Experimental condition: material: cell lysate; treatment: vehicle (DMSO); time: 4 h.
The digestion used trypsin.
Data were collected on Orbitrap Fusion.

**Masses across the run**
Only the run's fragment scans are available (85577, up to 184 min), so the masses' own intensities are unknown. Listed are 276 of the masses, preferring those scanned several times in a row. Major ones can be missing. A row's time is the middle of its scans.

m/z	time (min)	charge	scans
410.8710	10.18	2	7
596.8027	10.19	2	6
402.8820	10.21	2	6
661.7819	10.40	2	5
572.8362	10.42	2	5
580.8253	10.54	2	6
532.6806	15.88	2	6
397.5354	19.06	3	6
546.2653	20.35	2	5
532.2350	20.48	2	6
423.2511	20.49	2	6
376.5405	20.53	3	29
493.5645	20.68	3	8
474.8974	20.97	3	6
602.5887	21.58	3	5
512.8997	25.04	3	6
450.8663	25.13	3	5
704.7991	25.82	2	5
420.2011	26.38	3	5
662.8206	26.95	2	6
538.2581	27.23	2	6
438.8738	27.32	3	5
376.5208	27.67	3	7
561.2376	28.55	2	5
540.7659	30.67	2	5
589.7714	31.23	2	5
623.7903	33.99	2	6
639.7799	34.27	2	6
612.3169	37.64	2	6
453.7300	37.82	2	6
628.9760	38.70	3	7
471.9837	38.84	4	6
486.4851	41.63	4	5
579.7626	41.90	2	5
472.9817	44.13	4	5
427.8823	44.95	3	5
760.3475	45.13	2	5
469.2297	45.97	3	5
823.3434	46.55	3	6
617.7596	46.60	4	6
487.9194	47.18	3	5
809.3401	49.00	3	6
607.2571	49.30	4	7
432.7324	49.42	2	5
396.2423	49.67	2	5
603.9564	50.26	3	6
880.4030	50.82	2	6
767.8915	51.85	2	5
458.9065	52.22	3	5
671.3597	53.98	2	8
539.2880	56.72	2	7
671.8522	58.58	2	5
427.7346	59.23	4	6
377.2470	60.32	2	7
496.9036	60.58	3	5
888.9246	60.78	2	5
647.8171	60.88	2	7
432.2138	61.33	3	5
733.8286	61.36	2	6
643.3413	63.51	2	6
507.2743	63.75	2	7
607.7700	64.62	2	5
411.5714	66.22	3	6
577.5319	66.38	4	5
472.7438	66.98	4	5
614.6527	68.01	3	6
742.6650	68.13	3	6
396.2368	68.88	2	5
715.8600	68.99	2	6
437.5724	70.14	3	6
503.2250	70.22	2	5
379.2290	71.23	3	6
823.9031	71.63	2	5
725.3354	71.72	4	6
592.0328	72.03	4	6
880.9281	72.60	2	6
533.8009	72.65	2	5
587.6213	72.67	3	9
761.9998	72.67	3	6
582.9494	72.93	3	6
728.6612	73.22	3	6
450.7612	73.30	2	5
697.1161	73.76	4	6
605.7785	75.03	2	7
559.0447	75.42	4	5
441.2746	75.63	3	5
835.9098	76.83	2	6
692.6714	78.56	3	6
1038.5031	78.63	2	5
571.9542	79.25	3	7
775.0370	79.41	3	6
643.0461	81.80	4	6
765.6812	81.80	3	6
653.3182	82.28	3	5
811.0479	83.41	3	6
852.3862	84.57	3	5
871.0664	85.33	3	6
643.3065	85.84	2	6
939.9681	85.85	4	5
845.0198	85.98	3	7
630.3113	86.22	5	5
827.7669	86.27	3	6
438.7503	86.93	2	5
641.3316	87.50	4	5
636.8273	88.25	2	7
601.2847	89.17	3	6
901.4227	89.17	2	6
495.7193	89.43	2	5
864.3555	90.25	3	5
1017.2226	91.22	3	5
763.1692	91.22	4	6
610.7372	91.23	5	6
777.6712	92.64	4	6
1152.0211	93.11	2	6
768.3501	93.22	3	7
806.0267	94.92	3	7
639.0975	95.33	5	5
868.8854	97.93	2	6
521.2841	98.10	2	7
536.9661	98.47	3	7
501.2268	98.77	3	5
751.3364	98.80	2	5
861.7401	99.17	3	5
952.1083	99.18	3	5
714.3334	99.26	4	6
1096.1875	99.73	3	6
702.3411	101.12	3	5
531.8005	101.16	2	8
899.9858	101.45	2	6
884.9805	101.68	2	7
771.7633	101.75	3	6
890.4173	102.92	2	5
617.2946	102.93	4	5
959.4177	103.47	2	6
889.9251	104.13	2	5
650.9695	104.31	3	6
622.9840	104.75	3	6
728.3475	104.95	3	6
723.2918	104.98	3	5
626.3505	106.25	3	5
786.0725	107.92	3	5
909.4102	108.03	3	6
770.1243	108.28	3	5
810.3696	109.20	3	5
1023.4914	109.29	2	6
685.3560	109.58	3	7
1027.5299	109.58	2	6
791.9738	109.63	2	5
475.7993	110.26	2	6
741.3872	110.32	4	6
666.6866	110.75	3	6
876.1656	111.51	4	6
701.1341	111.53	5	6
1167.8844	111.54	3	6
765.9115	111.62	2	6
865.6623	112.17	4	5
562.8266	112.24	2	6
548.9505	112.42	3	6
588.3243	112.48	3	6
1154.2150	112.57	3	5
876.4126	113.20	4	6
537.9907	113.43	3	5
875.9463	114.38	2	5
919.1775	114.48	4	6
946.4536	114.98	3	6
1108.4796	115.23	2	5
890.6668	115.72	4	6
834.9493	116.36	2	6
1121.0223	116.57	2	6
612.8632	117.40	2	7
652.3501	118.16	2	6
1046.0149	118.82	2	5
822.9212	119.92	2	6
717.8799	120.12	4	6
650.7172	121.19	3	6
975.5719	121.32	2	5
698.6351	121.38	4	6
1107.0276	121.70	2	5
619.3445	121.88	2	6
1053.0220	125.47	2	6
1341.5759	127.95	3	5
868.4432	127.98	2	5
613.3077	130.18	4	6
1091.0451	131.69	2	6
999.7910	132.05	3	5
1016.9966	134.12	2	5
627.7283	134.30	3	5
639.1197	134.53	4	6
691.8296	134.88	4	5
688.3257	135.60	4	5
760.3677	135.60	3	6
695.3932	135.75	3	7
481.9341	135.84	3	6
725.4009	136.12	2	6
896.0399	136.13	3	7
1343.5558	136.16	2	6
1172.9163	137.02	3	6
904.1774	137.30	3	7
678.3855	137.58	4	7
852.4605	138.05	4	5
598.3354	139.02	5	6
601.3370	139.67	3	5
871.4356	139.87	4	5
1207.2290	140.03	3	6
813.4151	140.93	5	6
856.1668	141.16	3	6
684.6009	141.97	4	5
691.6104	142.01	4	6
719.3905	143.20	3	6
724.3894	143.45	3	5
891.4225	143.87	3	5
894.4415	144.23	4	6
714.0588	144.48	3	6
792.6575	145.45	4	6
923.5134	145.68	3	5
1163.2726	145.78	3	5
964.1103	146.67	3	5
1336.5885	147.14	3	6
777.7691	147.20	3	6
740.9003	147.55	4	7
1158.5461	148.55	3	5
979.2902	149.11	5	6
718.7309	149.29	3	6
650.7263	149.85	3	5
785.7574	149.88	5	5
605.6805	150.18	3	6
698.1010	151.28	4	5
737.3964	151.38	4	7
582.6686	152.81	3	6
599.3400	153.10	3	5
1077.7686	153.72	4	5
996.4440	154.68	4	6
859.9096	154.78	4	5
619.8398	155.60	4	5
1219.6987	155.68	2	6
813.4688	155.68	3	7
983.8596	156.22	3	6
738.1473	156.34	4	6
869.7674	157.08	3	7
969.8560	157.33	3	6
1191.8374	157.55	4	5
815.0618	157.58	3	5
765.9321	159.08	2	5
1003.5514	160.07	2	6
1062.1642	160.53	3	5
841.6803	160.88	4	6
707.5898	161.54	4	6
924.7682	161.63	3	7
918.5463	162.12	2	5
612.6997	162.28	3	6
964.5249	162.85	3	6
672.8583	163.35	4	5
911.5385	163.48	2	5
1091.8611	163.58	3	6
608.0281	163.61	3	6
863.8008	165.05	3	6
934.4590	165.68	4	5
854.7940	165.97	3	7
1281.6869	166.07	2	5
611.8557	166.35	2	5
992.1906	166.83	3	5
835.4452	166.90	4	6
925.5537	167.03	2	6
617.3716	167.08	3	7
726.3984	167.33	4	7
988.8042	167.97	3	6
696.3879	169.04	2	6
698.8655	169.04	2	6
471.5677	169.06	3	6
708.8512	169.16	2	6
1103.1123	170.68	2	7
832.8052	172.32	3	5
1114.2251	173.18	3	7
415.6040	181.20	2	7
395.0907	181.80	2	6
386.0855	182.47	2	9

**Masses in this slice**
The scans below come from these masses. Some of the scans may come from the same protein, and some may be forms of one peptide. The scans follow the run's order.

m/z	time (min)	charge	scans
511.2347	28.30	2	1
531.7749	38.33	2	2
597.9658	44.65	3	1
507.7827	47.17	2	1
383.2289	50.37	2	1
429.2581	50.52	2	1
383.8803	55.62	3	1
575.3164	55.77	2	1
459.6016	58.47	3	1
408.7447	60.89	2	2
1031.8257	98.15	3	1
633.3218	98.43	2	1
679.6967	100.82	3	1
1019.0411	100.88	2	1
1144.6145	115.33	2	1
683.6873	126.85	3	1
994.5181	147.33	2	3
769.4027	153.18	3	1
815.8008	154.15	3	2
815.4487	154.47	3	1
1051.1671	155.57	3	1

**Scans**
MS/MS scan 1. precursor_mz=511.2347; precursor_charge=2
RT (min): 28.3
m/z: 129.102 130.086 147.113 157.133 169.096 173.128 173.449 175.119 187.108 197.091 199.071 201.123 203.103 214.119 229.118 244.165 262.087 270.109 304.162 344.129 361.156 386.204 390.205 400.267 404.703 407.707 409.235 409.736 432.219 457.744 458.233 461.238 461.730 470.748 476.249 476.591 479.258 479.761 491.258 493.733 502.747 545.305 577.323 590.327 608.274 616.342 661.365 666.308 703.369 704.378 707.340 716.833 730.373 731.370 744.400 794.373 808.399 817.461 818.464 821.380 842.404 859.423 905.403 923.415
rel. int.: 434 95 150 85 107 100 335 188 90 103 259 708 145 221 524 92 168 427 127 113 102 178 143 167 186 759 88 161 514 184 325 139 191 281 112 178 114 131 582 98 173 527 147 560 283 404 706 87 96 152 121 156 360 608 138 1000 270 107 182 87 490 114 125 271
Ion assignments: 175.119 y1+; 304.162 y2+; 432.219 y3+; 545.305 y4+; 616.342 y5+; 731.370 y6+; 407.707 y7-H2O++
Plausible peptides:
1. (ac)-M(ox)TDAIQER, 0.95
Protein: ABC transporter permease (ABID13_001067, A0A3E2VLH7, Enterocloster citroniae)
Likely co-fragmented peptide: VESVM(ox)ANEK, charge 2, m/z 511.74; its peaks: 147.113 y1+; 229.118 b2+; 461.238 y4+; 608.274 y5+; 707.340 y6+; 794.373 y7+; 923.415 y8+

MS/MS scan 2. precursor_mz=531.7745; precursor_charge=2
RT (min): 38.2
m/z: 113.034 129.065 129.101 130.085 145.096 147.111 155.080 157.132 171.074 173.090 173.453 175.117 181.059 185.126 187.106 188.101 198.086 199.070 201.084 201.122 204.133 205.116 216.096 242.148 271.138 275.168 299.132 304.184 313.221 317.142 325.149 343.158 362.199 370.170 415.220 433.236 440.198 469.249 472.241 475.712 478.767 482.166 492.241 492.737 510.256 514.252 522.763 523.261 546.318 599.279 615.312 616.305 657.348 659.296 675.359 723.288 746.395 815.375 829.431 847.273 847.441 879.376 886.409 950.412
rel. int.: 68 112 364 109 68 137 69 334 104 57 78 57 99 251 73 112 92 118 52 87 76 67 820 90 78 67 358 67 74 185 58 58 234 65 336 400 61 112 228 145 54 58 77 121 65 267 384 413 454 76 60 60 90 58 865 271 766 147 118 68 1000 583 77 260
Ion assignments: 147.111 y1+; 275.168 y3+; 362.199 y4+; 433.236 y5+; 546.318 y6+; 675.359 y7+; 746.395 y8+; 847.441 y9+; 216.096 b2+; 317.142 b3+; 129.101 y1-H2O+; 130.085 y1-NH3+; 201.122 y2-NH3+; 657.348 y7-H2O+; 829.431 y9-H2O+; 415.220 y9-H2O++; 472.241 y10-H2O++; 198.086 b2-H2O+; 199.070 b2-NH3+; 299.132 b3-H2O+; 370.170 b4-H2O+; 188.101 a2+; 522.763 precursor-H2O++; 523.261 precursor-NH3++; 129.065 int. GA; 145.096 int. TA-CO; 155.080 int. TA-H2O; 157.132 int. LA-CO; 173.090 int. TA; 185.126 int. LA; 201.084 int. AE
Plausible peptides:
1. TNTAELASGAK, 0.99
Protein: ABC transporter permease (ABID13_001067, A0A3E2VLH7, Enterocloster citroniae)

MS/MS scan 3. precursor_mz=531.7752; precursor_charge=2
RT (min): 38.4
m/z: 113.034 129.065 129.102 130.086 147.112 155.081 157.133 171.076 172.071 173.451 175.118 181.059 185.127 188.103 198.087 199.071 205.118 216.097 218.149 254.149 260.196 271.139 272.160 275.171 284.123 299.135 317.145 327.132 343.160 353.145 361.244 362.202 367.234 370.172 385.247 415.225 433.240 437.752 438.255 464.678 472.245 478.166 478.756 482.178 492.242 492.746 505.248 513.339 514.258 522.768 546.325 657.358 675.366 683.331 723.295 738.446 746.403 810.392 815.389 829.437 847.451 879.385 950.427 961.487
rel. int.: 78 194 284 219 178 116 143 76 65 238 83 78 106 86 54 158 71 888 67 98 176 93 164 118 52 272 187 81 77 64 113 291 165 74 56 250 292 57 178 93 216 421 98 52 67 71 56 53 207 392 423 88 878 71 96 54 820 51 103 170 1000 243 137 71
The same precursor as scan 2 and at about the same time. Shared peaks include that scan's y1+, y3+, y4+, y5+, y6+, y7+, y8+ and y9+.
Ion assignments: 147.112 y1+; 218.149 y2+; 275.171 y3+; 362.202 y4+; 433.240 y5+; 546.325 y6+; 675.366 y7+; 746.403 y8+; 847.451 y9+; 961.487 y10+; 216.097 b2+; 317.145 b3+; 129.102 y1-H2O+; 130.086 y1-NH3+; 415.225 y5-H2O+; 657.358 y7-H2O+; 829.437 y9-H2O+; 472.245 y10-H2O++; 198.087 b2-H2O+; 199.071 b2-NH3+; 299.135 b3-H2O+; 370.172 b4-H2O+; 683.331 b7-H2O+; 188.103 a2+; 522.768 precursor-H2O++; 129.065 int. GA; 157.133 int. LA-CO; 185.127 int. LA; 254.149 int. LAS-H2O; 272.160 int. LAS
Plausible peptides:
1. TNTAELASGAK, 0.99
Protein: ABC transporter permease (ABID13_001067, A0A3E2VLH7, Enterocloster citroniae)

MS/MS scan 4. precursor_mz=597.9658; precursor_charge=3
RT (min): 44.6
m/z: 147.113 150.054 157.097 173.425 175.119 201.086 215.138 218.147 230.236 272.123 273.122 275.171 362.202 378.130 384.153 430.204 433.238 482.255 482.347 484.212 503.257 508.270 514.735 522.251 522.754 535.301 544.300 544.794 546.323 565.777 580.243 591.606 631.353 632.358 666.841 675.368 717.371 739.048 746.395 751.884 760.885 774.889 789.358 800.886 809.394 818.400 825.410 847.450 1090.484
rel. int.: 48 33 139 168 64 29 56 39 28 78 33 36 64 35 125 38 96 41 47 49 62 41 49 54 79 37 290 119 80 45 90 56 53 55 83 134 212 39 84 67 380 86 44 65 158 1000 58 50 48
Relative to scan 3, the neutral mass is about 729.34 Da heavier. The peaks in common include that scan's y2+, y3+, y4+, y5+, y6+, y7+, y8+ and y9+.
Ion assignments: 147.113 y1+; 218.147 y2+; 275.171 y3+; 362.202 y4+; 433.238 y5+; 546.323 y6+; 675.368 y7+; 746.395 y8+; 847.450 y9+; 666.841 y13++; 717.371 y14++; 760.885 y15++; 818.400 y16++; 157.097 b2+; 272.123 b3+; 751.884 y15-H2O++; 809.394 y16-H2O++; 514.735 b10-H2O++; 201.086 int. AE
Plausible peptides:
1. GVDSTNRTNTAELASGAK, 0.99
Protein: ABC transporter permease (ABID13_001067, A0A3E2VLH7, Enterocloster citroniae)

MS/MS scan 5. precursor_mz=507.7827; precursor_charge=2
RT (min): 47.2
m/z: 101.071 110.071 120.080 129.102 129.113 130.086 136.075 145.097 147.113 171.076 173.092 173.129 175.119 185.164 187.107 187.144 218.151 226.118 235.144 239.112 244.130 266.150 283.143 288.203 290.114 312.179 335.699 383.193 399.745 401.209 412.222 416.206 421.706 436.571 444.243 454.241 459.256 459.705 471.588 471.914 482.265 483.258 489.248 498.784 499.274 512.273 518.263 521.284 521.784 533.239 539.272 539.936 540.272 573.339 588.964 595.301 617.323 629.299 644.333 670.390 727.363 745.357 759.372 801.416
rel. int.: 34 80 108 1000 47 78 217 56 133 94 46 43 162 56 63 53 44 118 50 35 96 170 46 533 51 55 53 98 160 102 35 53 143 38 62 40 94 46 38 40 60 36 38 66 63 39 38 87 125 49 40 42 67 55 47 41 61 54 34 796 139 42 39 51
Ion assignments: 175.119 y1+; 288.203 y2+; 573.339 y5+; 670.390 y6+; 335.699 y6++; 399.745 y7++; 727.363 b7+; 498.784 precursor-H2O++; 499.274 precursor-NH3++; 383.193 int. PGID; 129.113 imm(R)
Plausible peptides:
1. TDKPGIDIR, 0.98
Protein: ABC transporter permease (ABID13_001067, A0A3E2VLH7, Enterocloster citroniae)

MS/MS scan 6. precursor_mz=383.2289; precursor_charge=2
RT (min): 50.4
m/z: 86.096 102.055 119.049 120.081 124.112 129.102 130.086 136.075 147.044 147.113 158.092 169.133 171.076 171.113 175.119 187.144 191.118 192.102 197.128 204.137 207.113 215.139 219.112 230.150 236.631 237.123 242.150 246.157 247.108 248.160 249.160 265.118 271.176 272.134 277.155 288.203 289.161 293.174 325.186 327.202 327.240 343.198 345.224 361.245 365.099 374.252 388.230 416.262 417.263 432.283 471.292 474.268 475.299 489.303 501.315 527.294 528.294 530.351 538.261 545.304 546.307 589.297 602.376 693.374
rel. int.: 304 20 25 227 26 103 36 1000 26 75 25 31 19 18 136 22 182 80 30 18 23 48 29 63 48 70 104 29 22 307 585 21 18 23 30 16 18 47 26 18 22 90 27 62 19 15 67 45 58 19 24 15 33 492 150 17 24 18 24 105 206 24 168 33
Ion assignments: 147.113 y1+; 248.160 y2+; 361.245 y3+; 432.283 y4+; 489.303 y5+; 277.155 b2+; 129.102 y1-H2O+; 130.086 y1-NH3+; 230.150 y2-H2O+; 471.292 y5-H2O+; 249.160 a2+; 171.113 int. IG; 187.144 int. IT-CO; 197.128 int. IT-H2O; 215.139 int. IT; 242.150 int. IGA; 343.198 int. GAIT; 86.096 imm(L/I); 136.075 imm(Y)
Plausible peptides:
1. YIGAITK, 0.95
Protein: Pyrophosphate--fructose 6-phosphate 1-phosphotransferase (pfp, A0A3E2VGI1, Enterocloster citroniae)

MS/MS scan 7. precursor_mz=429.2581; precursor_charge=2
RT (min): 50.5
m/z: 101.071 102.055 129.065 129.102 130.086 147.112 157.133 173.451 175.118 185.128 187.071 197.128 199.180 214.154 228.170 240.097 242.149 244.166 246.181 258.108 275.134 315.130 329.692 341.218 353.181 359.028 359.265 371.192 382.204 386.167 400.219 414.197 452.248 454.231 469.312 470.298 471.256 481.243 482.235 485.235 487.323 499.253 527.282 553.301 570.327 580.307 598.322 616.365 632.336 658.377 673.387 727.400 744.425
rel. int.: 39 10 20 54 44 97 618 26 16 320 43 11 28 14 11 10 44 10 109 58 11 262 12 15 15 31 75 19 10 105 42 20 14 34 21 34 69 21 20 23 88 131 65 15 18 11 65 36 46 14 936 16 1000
Ion assignments: 147.112 y1+; 246.181 y2+; 359.265 y3+; 487.323 y4+; 244.166 y4++; 616.365 y5+; 673.387 y6+; 744.425 y7+; 185.128 b2+; 242.149 b3+; 371.192 b4+; 499.253 b5+; 129.102 y1-H2O+; 130.086 y1-NH3+; 228.170 y2-H2O+; 469.312 y4-H2O+; 470.298 y4-NH3+; 727.400 y7-NH3+; 353.181 b4-H2O+; 481.243 b5-H2O+; 157.133 a2+; 214.154 a3+; 471.256 a5+; 129.065 int. AG; 187.071 int. GE; 240.097 int. EQ-H2O; 258.108 int. EQ; 315.130 int. GEQ; 341.218 int. QIV; 386.167 int. AGEQ; 101.071 imm(Q); 102.055 imm(E)
Plausible peptides:
1. IAGEQIVK, 0.99
Protein: ABC transporter permease (ABID13_001067, A0A3E2VLH7, Enterocloster citroniae)

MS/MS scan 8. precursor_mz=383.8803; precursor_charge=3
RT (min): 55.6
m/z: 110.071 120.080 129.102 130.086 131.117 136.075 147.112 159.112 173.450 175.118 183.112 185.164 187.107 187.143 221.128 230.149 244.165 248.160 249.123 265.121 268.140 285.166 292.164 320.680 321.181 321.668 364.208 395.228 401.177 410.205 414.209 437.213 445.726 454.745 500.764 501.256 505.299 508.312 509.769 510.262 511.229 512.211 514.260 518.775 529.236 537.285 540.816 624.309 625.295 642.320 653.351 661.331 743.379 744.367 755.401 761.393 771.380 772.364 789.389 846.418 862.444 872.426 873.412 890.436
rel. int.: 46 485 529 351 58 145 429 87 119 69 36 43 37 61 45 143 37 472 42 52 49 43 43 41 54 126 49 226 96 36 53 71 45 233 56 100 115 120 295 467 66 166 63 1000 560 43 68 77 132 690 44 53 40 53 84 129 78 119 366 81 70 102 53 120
Ion assignments: 147.112 y1+; 248.160 y2+; 395.228 y3+; 508.312 y4+; 454.745 y7++; 518.775 y8++; 642.320 b5+; 755.401 b6+; 129.102 y1-H2O+; 130.086 y1-NH3+; 230.149 y2-H2O+; 509.769 y8-H2O++; 510.262 b4-NH3+; 624.309 b5-H2O+; 625.295 b5-NH3+; 221.128 int. FT-CO; 249.123 int. FT; 285.166 int. QR; 401.177 int. RED; 414.209 int. QRE; 514.260 int. REDI; 529.236 int. QRED; 120.080 imm(F)
Plausible peptides:
1. IQREDIFTK, 0.99
Protein: UPF0237 protein ABID13_004957 (ABID13_004957, A0A3E2VI01, Enterocloster citroniae)

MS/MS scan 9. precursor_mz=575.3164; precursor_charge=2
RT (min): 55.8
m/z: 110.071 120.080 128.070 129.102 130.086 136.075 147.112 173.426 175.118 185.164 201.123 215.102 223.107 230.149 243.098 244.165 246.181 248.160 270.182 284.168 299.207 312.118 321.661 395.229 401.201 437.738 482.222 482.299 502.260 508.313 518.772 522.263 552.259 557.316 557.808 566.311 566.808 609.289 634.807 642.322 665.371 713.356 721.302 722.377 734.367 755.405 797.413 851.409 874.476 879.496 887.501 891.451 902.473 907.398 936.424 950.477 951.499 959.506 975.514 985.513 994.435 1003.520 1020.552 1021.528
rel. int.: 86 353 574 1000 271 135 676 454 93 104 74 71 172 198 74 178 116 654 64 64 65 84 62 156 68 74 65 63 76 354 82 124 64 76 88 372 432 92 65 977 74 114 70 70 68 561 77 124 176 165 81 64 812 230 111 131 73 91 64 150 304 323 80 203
Same neutral mass as scan 8, at another charge and at about the same time. Shared peaks include that scan's b5+, b6+, y1+, y2+, y3+, y4+ and y8++.
Ion assignments: 147.112 y1+; 248.160 y2+; 395.229 y3+; 508.313 y4+; 518.772 y8++; 642.322 b5+; 321.661 b5++; 755.405 b6+; 902.473 b7+; 1003.520 b8+; 502.260 b8++; 129.102 y1-H2O+; 130.086 y1-NH3+; 230.149 y2-H2O+; 734.367 y6-H2O+; 891.451 y7-NH3+; 985.513 b8-H2O+; 874.476 a7+; 566.311 precursor-H2O++; 566.808 precursor-NH3++; 120.080 imm(F)
Plausible peptides:
1. IQREDIFTK, 0.98
Protein: UPF0237 protein ABID13_004957 (ABID13_004957, A0A3E2VI01, Enterocloster citroniae)

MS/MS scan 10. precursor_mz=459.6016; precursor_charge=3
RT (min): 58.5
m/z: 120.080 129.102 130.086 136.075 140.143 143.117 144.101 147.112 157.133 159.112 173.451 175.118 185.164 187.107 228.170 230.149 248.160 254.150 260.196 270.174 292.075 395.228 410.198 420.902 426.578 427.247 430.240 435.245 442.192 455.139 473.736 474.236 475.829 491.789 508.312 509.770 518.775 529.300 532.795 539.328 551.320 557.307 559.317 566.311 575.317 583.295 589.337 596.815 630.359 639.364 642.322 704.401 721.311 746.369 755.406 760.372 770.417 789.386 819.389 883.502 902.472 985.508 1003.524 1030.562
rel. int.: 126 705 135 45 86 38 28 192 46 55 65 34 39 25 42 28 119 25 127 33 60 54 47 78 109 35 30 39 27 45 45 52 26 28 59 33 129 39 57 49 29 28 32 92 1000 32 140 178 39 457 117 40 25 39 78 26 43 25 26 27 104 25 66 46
Relative to scan 8, the neutral mass is about 227.16 Da heavier. Recurring here: that scan's y1+, y2+, y3+, y4+ and y8++.
Ion assignments: 147.112 y1+; 248.160 y2+; 395.228 y3+; 508.312 y4+; 518.775 y8++; 575.317 y9++; 639.364 y10++; 426.578 y10+++; 228.170 b2+; 435.245 b7++; 491.789 b8++; 129.102 y1-H2O+; 130.086 y1-NH3+; 230.149 y2-H2O+; 509.770 y8-H2O++; 566.311 y9-H2O++; 630.359 y10-H2O++; 120.080 imm(F)
Plausible peptides:
1. VKIQREDIFTK, 0.99
Protein: UPF0237 protein ABID13_004957 (ABID13_004957, A0A3E2VI01, Enterocloster citroniae)

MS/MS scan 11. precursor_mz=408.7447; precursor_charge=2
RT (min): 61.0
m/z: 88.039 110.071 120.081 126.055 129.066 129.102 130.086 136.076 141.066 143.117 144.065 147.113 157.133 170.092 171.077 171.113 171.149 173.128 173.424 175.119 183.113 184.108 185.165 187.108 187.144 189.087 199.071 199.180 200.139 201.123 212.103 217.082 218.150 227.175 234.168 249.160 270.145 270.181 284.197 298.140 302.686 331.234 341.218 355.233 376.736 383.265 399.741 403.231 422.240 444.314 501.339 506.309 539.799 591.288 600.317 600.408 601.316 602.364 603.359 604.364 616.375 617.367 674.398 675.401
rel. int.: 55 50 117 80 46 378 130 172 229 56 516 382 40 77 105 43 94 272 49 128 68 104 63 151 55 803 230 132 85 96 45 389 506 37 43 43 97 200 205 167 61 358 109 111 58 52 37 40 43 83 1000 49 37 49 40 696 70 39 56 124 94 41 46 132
Ion assignments: 147.113 y1+; 218.150 y2+; 331.234 y3+; 444.314 y4+; 501.339 y5+; 600.408 y6+; 217.082 b2+; 129.102 y1-H2O+; 130.086 y1-NH3+; 200.139 y2-H2O+; 201.123 y2-NH3+; 199.071 b2-H2O+; 298.140 b3-H2O+; 88.039 a1+; 189.087 a2+; 399.741 precursor-H2O++; 143.117 int. GI-CO; 171.113 int. GI; 199.180 int. II-CO; 227.175 int. II; 270.181 int. VGI; 284.197 int. GII; 355.233 int. GIIA; 383.265 int. VGII
Plausible peptides:
1. DTVGIIAK, 0.99
Protein: UPF0237 protein ABID13_004957 (ABID13_004957, A0A3E2VI01, Enterocloster citroniae)

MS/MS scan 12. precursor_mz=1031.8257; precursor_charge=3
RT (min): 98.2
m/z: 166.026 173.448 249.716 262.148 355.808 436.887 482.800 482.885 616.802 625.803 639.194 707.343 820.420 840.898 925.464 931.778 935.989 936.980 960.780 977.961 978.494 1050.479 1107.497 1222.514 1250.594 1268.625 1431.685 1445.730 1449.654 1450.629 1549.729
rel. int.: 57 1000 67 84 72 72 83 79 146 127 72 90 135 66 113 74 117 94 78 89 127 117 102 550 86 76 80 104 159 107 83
Ion assignments: 262.148 y2+; 820.420 y8+; 1050.479 y10+; 1107.497 y11+; 1222.514 y12+; 1449.654 y14+; 1268.625 b12+; 1431.685 b13+; 935.989 b17++; 1250.594 b12-H2O+; 625.803 b12-H2O++; 707.343 b13-H2O++
Plausible peptides:
1. LLTHGTQEAESTYIVNLN(deam)GDDSSADVVSR picked at isotope +1, 0.90
Protein: ABC transporter permease (ABID13_001067, A0A3E2VLH7, Enterocloster citroniae)

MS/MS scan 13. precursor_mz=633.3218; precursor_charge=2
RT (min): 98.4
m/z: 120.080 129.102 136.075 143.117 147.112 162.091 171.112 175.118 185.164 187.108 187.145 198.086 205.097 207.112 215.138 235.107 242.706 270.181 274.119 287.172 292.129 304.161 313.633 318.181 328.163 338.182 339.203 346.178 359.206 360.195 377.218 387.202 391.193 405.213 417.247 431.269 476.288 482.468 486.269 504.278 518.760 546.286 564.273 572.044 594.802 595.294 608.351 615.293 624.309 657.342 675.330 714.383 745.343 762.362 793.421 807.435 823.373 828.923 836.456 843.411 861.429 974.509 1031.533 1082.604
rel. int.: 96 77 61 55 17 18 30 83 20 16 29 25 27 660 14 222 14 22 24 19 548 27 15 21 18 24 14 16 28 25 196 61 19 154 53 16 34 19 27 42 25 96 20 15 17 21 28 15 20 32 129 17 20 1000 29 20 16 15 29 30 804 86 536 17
Ion assignments: 175.118 y1+; 304.161 y2+; 417.247 y3+; 546.286 y4+; 675.330 y5+; 762.362 y6+; 861.429 y7+; 974.509 y8+; 1031.533 y9+; 235.107 b2+; 292.129 b3+; 405.213 b4+; 504.278 b5+; 843.411 y7-H2O+; 274.119 b3-H2O+; 387.202 b4-H2O+; 486.269 b5-H2O+; 207.112 a2+; 377.218 a4+; 476.288 a5+; 143.117 int. GL-CO; 171.112 int. GL; 187.108 int. VS; 205.097 int. FG; 270.181 int. GLV; 318.181 int. FGL; 120.080 imm(F)
Plausible peptides:
1. SFGLVSEELER, 0.99
Protein: UPF0237 protein ABID13_004957 (ABID13_004957, A0A3E2VI01, Enterocloster citroniae)

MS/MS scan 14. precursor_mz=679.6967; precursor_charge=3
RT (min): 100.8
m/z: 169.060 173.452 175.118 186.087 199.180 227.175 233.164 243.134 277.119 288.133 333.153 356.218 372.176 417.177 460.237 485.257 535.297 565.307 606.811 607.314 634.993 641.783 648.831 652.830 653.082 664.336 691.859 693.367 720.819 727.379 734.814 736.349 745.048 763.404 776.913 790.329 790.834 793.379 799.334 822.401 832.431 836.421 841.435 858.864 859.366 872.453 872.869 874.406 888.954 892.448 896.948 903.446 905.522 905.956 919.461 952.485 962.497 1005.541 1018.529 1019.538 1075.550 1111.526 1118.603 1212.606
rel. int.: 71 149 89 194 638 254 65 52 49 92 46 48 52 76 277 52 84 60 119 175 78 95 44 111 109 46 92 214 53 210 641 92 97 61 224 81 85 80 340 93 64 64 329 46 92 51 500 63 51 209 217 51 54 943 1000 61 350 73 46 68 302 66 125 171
Ion assignments: 175.118 y1+; 565.307 y4+; 693.367 y6+; 822.401 y7+; 919.461 y8+; 460.237 y8++; 1018.529 y9+; 1075.550 y10+; 1212.606 y11+; 606.811 y11++; 691.859 y13++; 727.379 y14++; 776.913 y15++; 841.435 y16++; 905.956 y17++; 962.497 y18++; 227.175 b2+; 356.218 b3+; 485.257 b4+; 832.431 y16-H2O++; 896.948 y17-H2O++; 199.180 a2+; 243.134 int. LE; 372.176 int. LEE; 607.314 y11++ isotope
Plausible peptides:
1. ILEEVAGLHGVPEGAYNIR, 0.99
Protein: ABC transporter permease (ABID13_001067, A0A3E2VLH7, Enterocloster citroniae)

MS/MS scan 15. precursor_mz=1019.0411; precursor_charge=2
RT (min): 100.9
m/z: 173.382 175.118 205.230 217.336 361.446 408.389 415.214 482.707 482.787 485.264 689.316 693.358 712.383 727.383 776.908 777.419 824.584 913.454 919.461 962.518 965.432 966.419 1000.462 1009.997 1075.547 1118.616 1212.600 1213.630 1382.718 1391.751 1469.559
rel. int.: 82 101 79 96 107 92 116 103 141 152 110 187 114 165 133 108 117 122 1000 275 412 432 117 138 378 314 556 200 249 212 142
Same neutral mass as scan 14, at another charge and at about the same time. Shared peaks include scan 14's b4+, y1+, y6+, y8+, y10+, y11+, y14++ and y15++.
Ion assignments: 175.118 y1+; 693.358 y6+; 919.461 y8+; 1075.547 y10+; 1212.600 y11+; 1382.718 y13+; 727.383 y14++; 776.908 y15++; 485.264 b4+; 712.383 b7+; 962.518 b9+; 1118.616 b11+
Plausible peptides:
1. ILEEVAGLHGVPEGAYNIR, 0.99
Protein: ABC transporter permease (ABID13_001067, A0A3E2VLH7, Enterocloster citroniae)

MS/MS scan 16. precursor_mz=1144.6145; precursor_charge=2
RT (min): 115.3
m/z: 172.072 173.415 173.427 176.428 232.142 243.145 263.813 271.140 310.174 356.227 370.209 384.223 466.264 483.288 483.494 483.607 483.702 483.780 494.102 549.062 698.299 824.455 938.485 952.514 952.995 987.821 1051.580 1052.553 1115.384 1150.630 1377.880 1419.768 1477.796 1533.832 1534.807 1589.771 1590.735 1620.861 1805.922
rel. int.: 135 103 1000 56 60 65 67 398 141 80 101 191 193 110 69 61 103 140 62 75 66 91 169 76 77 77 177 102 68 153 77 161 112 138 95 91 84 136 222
Ion assignments: 310.174 y2+; 466.264 y4+; 824.455 y8+; 938.485 y9+; 1051.580 y10+; 1150.630 y11+; 1419.768 y14+; 1533.832 y16+; 1620.861 y17+; 1805.922 y19+; 952.995 y20++; 172.072 b2+; 271.140 b3+; 384.223 b4+; 483.288 b5+; 1534.807 b17-NH3+; 243.145 a3+; 356.227 a4+
Plausible peptides:
1. GNVIVGQSGGPTAVINSSLAGVYK, 0.99
Protein: Pyrophosphate--fructose 6-phosphate 1-phosphotransferase (pfp, A0A3E2VGI1, Enterocloster citroniae)

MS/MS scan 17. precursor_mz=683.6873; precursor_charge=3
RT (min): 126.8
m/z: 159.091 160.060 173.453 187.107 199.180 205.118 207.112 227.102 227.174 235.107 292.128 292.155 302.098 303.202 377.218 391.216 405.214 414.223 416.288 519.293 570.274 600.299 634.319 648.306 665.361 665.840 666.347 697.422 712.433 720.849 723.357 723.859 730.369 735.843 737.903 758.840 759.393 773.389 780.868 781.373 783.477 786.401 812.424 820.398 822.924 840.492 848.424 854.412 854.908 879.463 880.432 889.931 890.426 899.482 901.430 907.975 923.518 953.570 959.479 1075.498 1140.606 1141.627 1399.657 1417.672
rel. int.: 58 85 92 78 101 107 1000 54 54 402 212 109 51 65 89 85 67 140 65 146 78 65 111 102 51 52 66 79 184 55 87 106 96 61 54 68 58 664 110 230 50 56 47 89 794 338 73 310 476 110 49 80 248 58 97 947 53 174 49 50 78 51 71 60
Relative to scan 13, the neutral mass is about 783.41 Da heavier. Recurring here: scan 13's b2+, b3+ and b4+.
Ion assignments: 303.202 y3+; 416.288 y4+; 665.361 y12++; 773.389 y14++; 822.924 y15++; 879.463 y16++; 907.975 y17++; 235.107 b2+; 292.128 b3+; 405.214 b4+; 207.112 a2+; 377.218 a4+; 187.107 int. VS
Plausible peptides:
1. SFGLVSEELERAGEEIGVK, 0.90
Protein: UPF0237 protein ABID13_004957 (ABID13_004957, A0A3E2VI01, Enterocloster citroniae)

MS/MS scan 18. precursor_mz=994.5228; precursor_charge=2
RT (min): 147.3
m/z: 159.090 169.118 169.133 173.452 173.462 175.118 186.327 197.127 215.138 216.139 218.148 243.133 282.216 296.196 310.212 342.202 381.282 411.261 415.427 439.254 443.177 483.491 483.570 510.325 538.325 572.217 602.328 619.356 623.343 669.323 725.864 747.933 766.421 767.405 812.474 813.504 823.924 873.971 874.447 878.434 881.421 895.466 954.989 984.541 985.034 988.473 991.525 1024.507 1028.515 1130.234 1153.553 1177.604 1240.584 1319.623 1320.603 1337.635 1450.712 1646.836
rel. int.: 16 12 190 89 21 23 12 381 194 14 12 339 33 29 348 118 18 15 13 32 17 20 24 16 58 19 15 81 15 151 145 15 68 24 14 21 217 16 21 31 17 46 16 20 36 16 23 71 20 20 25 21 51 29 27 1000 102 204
Ion assignments: none
Plausible peptides: not identified

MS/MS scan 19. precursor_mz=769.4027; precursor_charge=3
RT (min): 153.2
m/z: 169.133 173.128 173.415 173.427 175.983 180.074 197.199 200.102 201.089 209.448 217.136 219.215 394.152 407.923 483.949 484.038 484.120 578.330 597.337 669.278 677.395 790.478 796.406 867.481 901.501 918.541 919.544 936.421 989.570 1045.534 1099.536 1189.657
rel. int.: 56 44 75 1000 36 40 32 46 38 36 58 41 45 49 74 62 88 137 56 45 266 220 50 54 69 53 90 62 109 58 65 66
Ion assignments: 578.330 y5+; 677.395 y6+; 790.478 y7+; 918.541 y8+; 989.570 y9+; 1189.657 y11+; 901.501 y8-NH3+; 1099.536 b10-H2O+; 217.136 a2+
Plausible peptides:
1. LMTLGLTEEEAEAQIVNGFLK, 0.90
Protein: ABC transporter permease (ABID13_001067, A0A3E2VLH7, Enterocloster citroniae)

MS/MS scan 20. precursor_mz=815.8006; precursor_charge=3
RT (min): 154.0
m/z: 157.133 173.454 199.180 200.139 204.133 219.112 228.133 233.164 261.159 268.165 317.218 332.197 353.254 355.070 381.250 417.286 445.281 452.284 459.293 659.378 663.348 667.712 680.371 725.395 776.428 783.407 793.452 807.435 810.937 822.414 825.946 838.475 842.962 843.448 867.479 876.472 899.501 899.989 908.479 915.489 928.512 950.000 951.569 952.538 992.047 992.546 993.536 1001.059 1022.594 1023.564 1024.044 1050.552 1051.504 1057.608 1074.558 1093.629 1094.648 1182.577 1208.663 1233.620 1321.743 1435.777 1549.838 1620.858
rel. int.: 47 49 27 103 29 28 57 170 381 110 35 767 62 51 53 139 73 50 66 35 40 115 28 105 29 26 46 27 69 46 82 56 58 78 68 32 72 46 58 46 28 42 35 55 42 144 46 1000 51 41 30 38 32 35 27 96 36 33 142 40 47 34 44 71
Ion assignments: 204.133 y2+; 317.218 y3+; 459.293 y5+; 725.395 y7+; 838.475 y8+; 951.569 y9+; 1022.594 y10+; 1093.629 y11+; 1208.663 y12+; 1321.743 y13+; 1435.777 y14+; 1549.838 y15+; 1620.858 y16+; 810.937 y16++; 867.479 y17++; 952.538 y19++; 1001.059 y20++; 1057.608 y21++; 261.159 b2+; 332.197 b3+; 445.281 b4+; 992.047 y20-H2O++; 992.546 y20-NH3++; 233.164 a2+; 417.286 a4+; 200.139 int. NI-CO; 219.112 int. FA; 228.133 int. NI; 268.165 int. IPG; 381.250 int. IPGL; 452.284 int. PGLIA
Plausible peptides:
1. IFAIPGLIANNIDAALIHEAAIGK, 0.99
Protein: ABC transporter permease (ABID13_001067, A0A3E2VLH7, Enterocloster citroniae)

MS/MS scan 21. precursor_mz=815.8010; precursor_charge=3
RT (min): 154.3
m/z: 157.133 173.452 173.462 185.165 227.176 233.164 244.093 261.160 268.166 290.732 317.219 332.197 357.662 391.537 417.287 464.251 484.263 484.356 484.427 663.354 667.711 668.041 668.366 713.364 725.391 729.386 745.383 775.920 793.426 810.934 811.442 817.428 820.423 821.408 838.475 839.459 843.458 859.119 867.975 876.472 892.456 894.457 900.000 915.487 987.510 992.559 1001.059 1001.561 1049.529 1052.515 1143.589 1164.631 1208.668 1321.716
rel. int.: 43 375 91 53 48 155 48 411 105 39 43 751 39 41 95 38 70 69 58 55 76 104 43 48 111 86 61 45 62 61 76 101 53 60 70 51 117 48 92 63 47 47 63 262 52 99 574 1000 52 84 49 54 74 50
Same precursor as scan 20 and at about the same time. The peaks in common include scan 20's b2+, b3+, y3+, y7+, y8+, y12+, y16++ and y20++.
Ion assignments: 317.219 y3+; 725.391 y7+; 838.475 y8+; 1208.668 y12+; 810.934 y16++; 1001.059 y20++; 261.160 b2+; 332.197 b3+; 992.559 y20-NH3++; 233.164 a2+; 268.166 int. IPG; 811.442 y16++ isotope; 1001.561 y20++ isotope
Plausible peptides:
1. IFAIPGLIANNIDAALIHEAAIGK, 0.90
Protein: ABC transporter permease (ABID13_001067, A0A3E2VLH7, Enterocloster citroniae)

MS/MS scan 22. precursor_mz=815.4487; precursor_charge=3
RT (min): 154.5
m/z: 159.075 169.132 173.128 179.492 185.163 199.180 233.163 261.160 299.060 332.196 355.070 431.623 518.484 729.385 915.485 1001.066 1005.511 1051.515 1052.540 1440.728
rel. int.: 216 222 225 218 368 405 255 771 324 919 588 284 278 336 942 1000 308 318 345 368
Ion assignments: none
Plausible peptides: no reliable match

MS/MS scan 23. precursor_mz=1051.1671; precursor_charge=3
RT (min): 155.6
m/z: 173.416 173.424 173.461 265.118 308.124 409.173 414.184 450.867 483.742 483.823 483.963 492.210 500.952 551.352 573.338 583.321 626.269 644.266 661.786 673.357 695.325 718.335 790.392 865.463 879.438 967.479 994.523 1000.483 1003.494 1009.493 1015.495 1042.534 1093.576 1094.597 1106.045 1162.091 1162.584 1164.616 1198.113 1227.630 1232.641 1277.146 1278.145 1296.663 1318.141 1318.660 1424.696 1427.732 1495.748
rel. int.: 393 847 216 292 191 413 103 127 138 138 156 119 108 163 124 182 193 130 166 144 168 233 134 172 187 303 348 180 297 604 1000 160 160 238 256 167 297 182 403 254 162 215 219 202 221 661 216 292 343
Ion assignments: none
Plausible peptides: no confident match

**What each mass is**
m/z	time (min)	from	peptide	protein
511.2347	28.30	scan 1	(ac)-M(ox)TDAIQER	ABC transporter permease (A0A3E2VLH7)
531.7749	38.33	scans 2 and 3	TNTAELASGAK	ABC transporter permease (A0A3E2VLH7)
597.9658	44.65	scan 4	GVDSTNRTNTAELASGAK	ABC transporter permease (A0A3E2VLH7)
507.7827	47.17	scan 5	TDKPGIDIR	ABC transporter permease (A0A3E2VLH7)
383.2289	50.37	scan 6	YIGAITK	pfp
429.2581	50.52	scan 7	IAGEQIVK	ABC transporter permease (A0A3E2VLH7)
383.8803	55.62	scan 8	IQREDIFTK	UPF0237 protein ABID13_004957 (A0A3E2VI01)
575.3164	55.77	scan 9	IQREDIFTK	UPF0237 protein ABID13_004957 (A0A3E2VI01)
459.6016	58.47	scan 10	VKIQREDIFTK	UPF0237 protein ABID13_004957 (A0A3E2VI01)
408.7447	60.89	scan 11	DTVGIIAK	UPF0237 protein ABID13_004957 (A0A3E2VI01)
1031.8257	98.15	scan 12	LLTHGTQEAESTYIVNLN(deam)GDDSSADVVSR picked at isotope +1	ABC transporter permease (A0A3E2VLH7)
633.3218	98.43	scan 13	SFGLVSEELER	UPF0237 protein ABID13_004957 (A0A3E2VI01)
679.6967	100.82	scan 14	ILEEVAGLHGVPEGAYNIR	ABC transporter permease (A0A3E2VLH7)
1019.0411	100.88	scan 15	ILEEVAGLHGVPEGAYNIR	ABC transporter permease (A0A3E2VLH7)
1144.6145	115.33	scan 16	GNVIVGQSGGPTAVINSSLAGVYK	pfp
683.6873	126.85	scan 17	SFGLVSEELERAGEEIGVK	UPF0237 protein ABID13_004957 (A0A3E2VI01)
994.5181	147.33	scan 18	unknown	-
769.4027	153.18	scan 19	LMTLGLTEEEAEAQIVNGFLK	ABC transporter permease (A0A3E2VLH7)
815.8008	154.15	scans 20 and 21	IFAIPGLIANNIDAALIHEAAIGK	ABC transporter permease (A0A3E2VLH7)
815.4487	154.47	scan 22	unknown	-
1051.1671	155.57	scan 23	unknown	-

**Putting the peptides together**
- Scans 1, 2, 3, 4, 5, 7, 12, 14, 15, 19, 20 and 21: 9 peptides of ABC transporter permease (ABID13_001067, A0A3E2VLH7, Enterocloster citroniae). These scans cover residues 1-27, 47-55, 165-182, 189-217 and 254-306 of its 306 residues.
- Scans 6 and 16: 2 peptides of Pyrophosphate--fructose 6-phosphate 1-phosphotransferase (pfp, A0A3E2VGI1, Enterocloster citroniae). These scans cover residues 6-29 and 164-170 of its 415 residues.
- Scans 8, 9, 10, 11, 13 and 17: 5 peptides of UPF0237 protein ABID13_004957 (ABID13_004957, A0A3E2VI01, Enterocloster citroniae). These scans cover residues 12-19 and 57-86 of its 90 residues.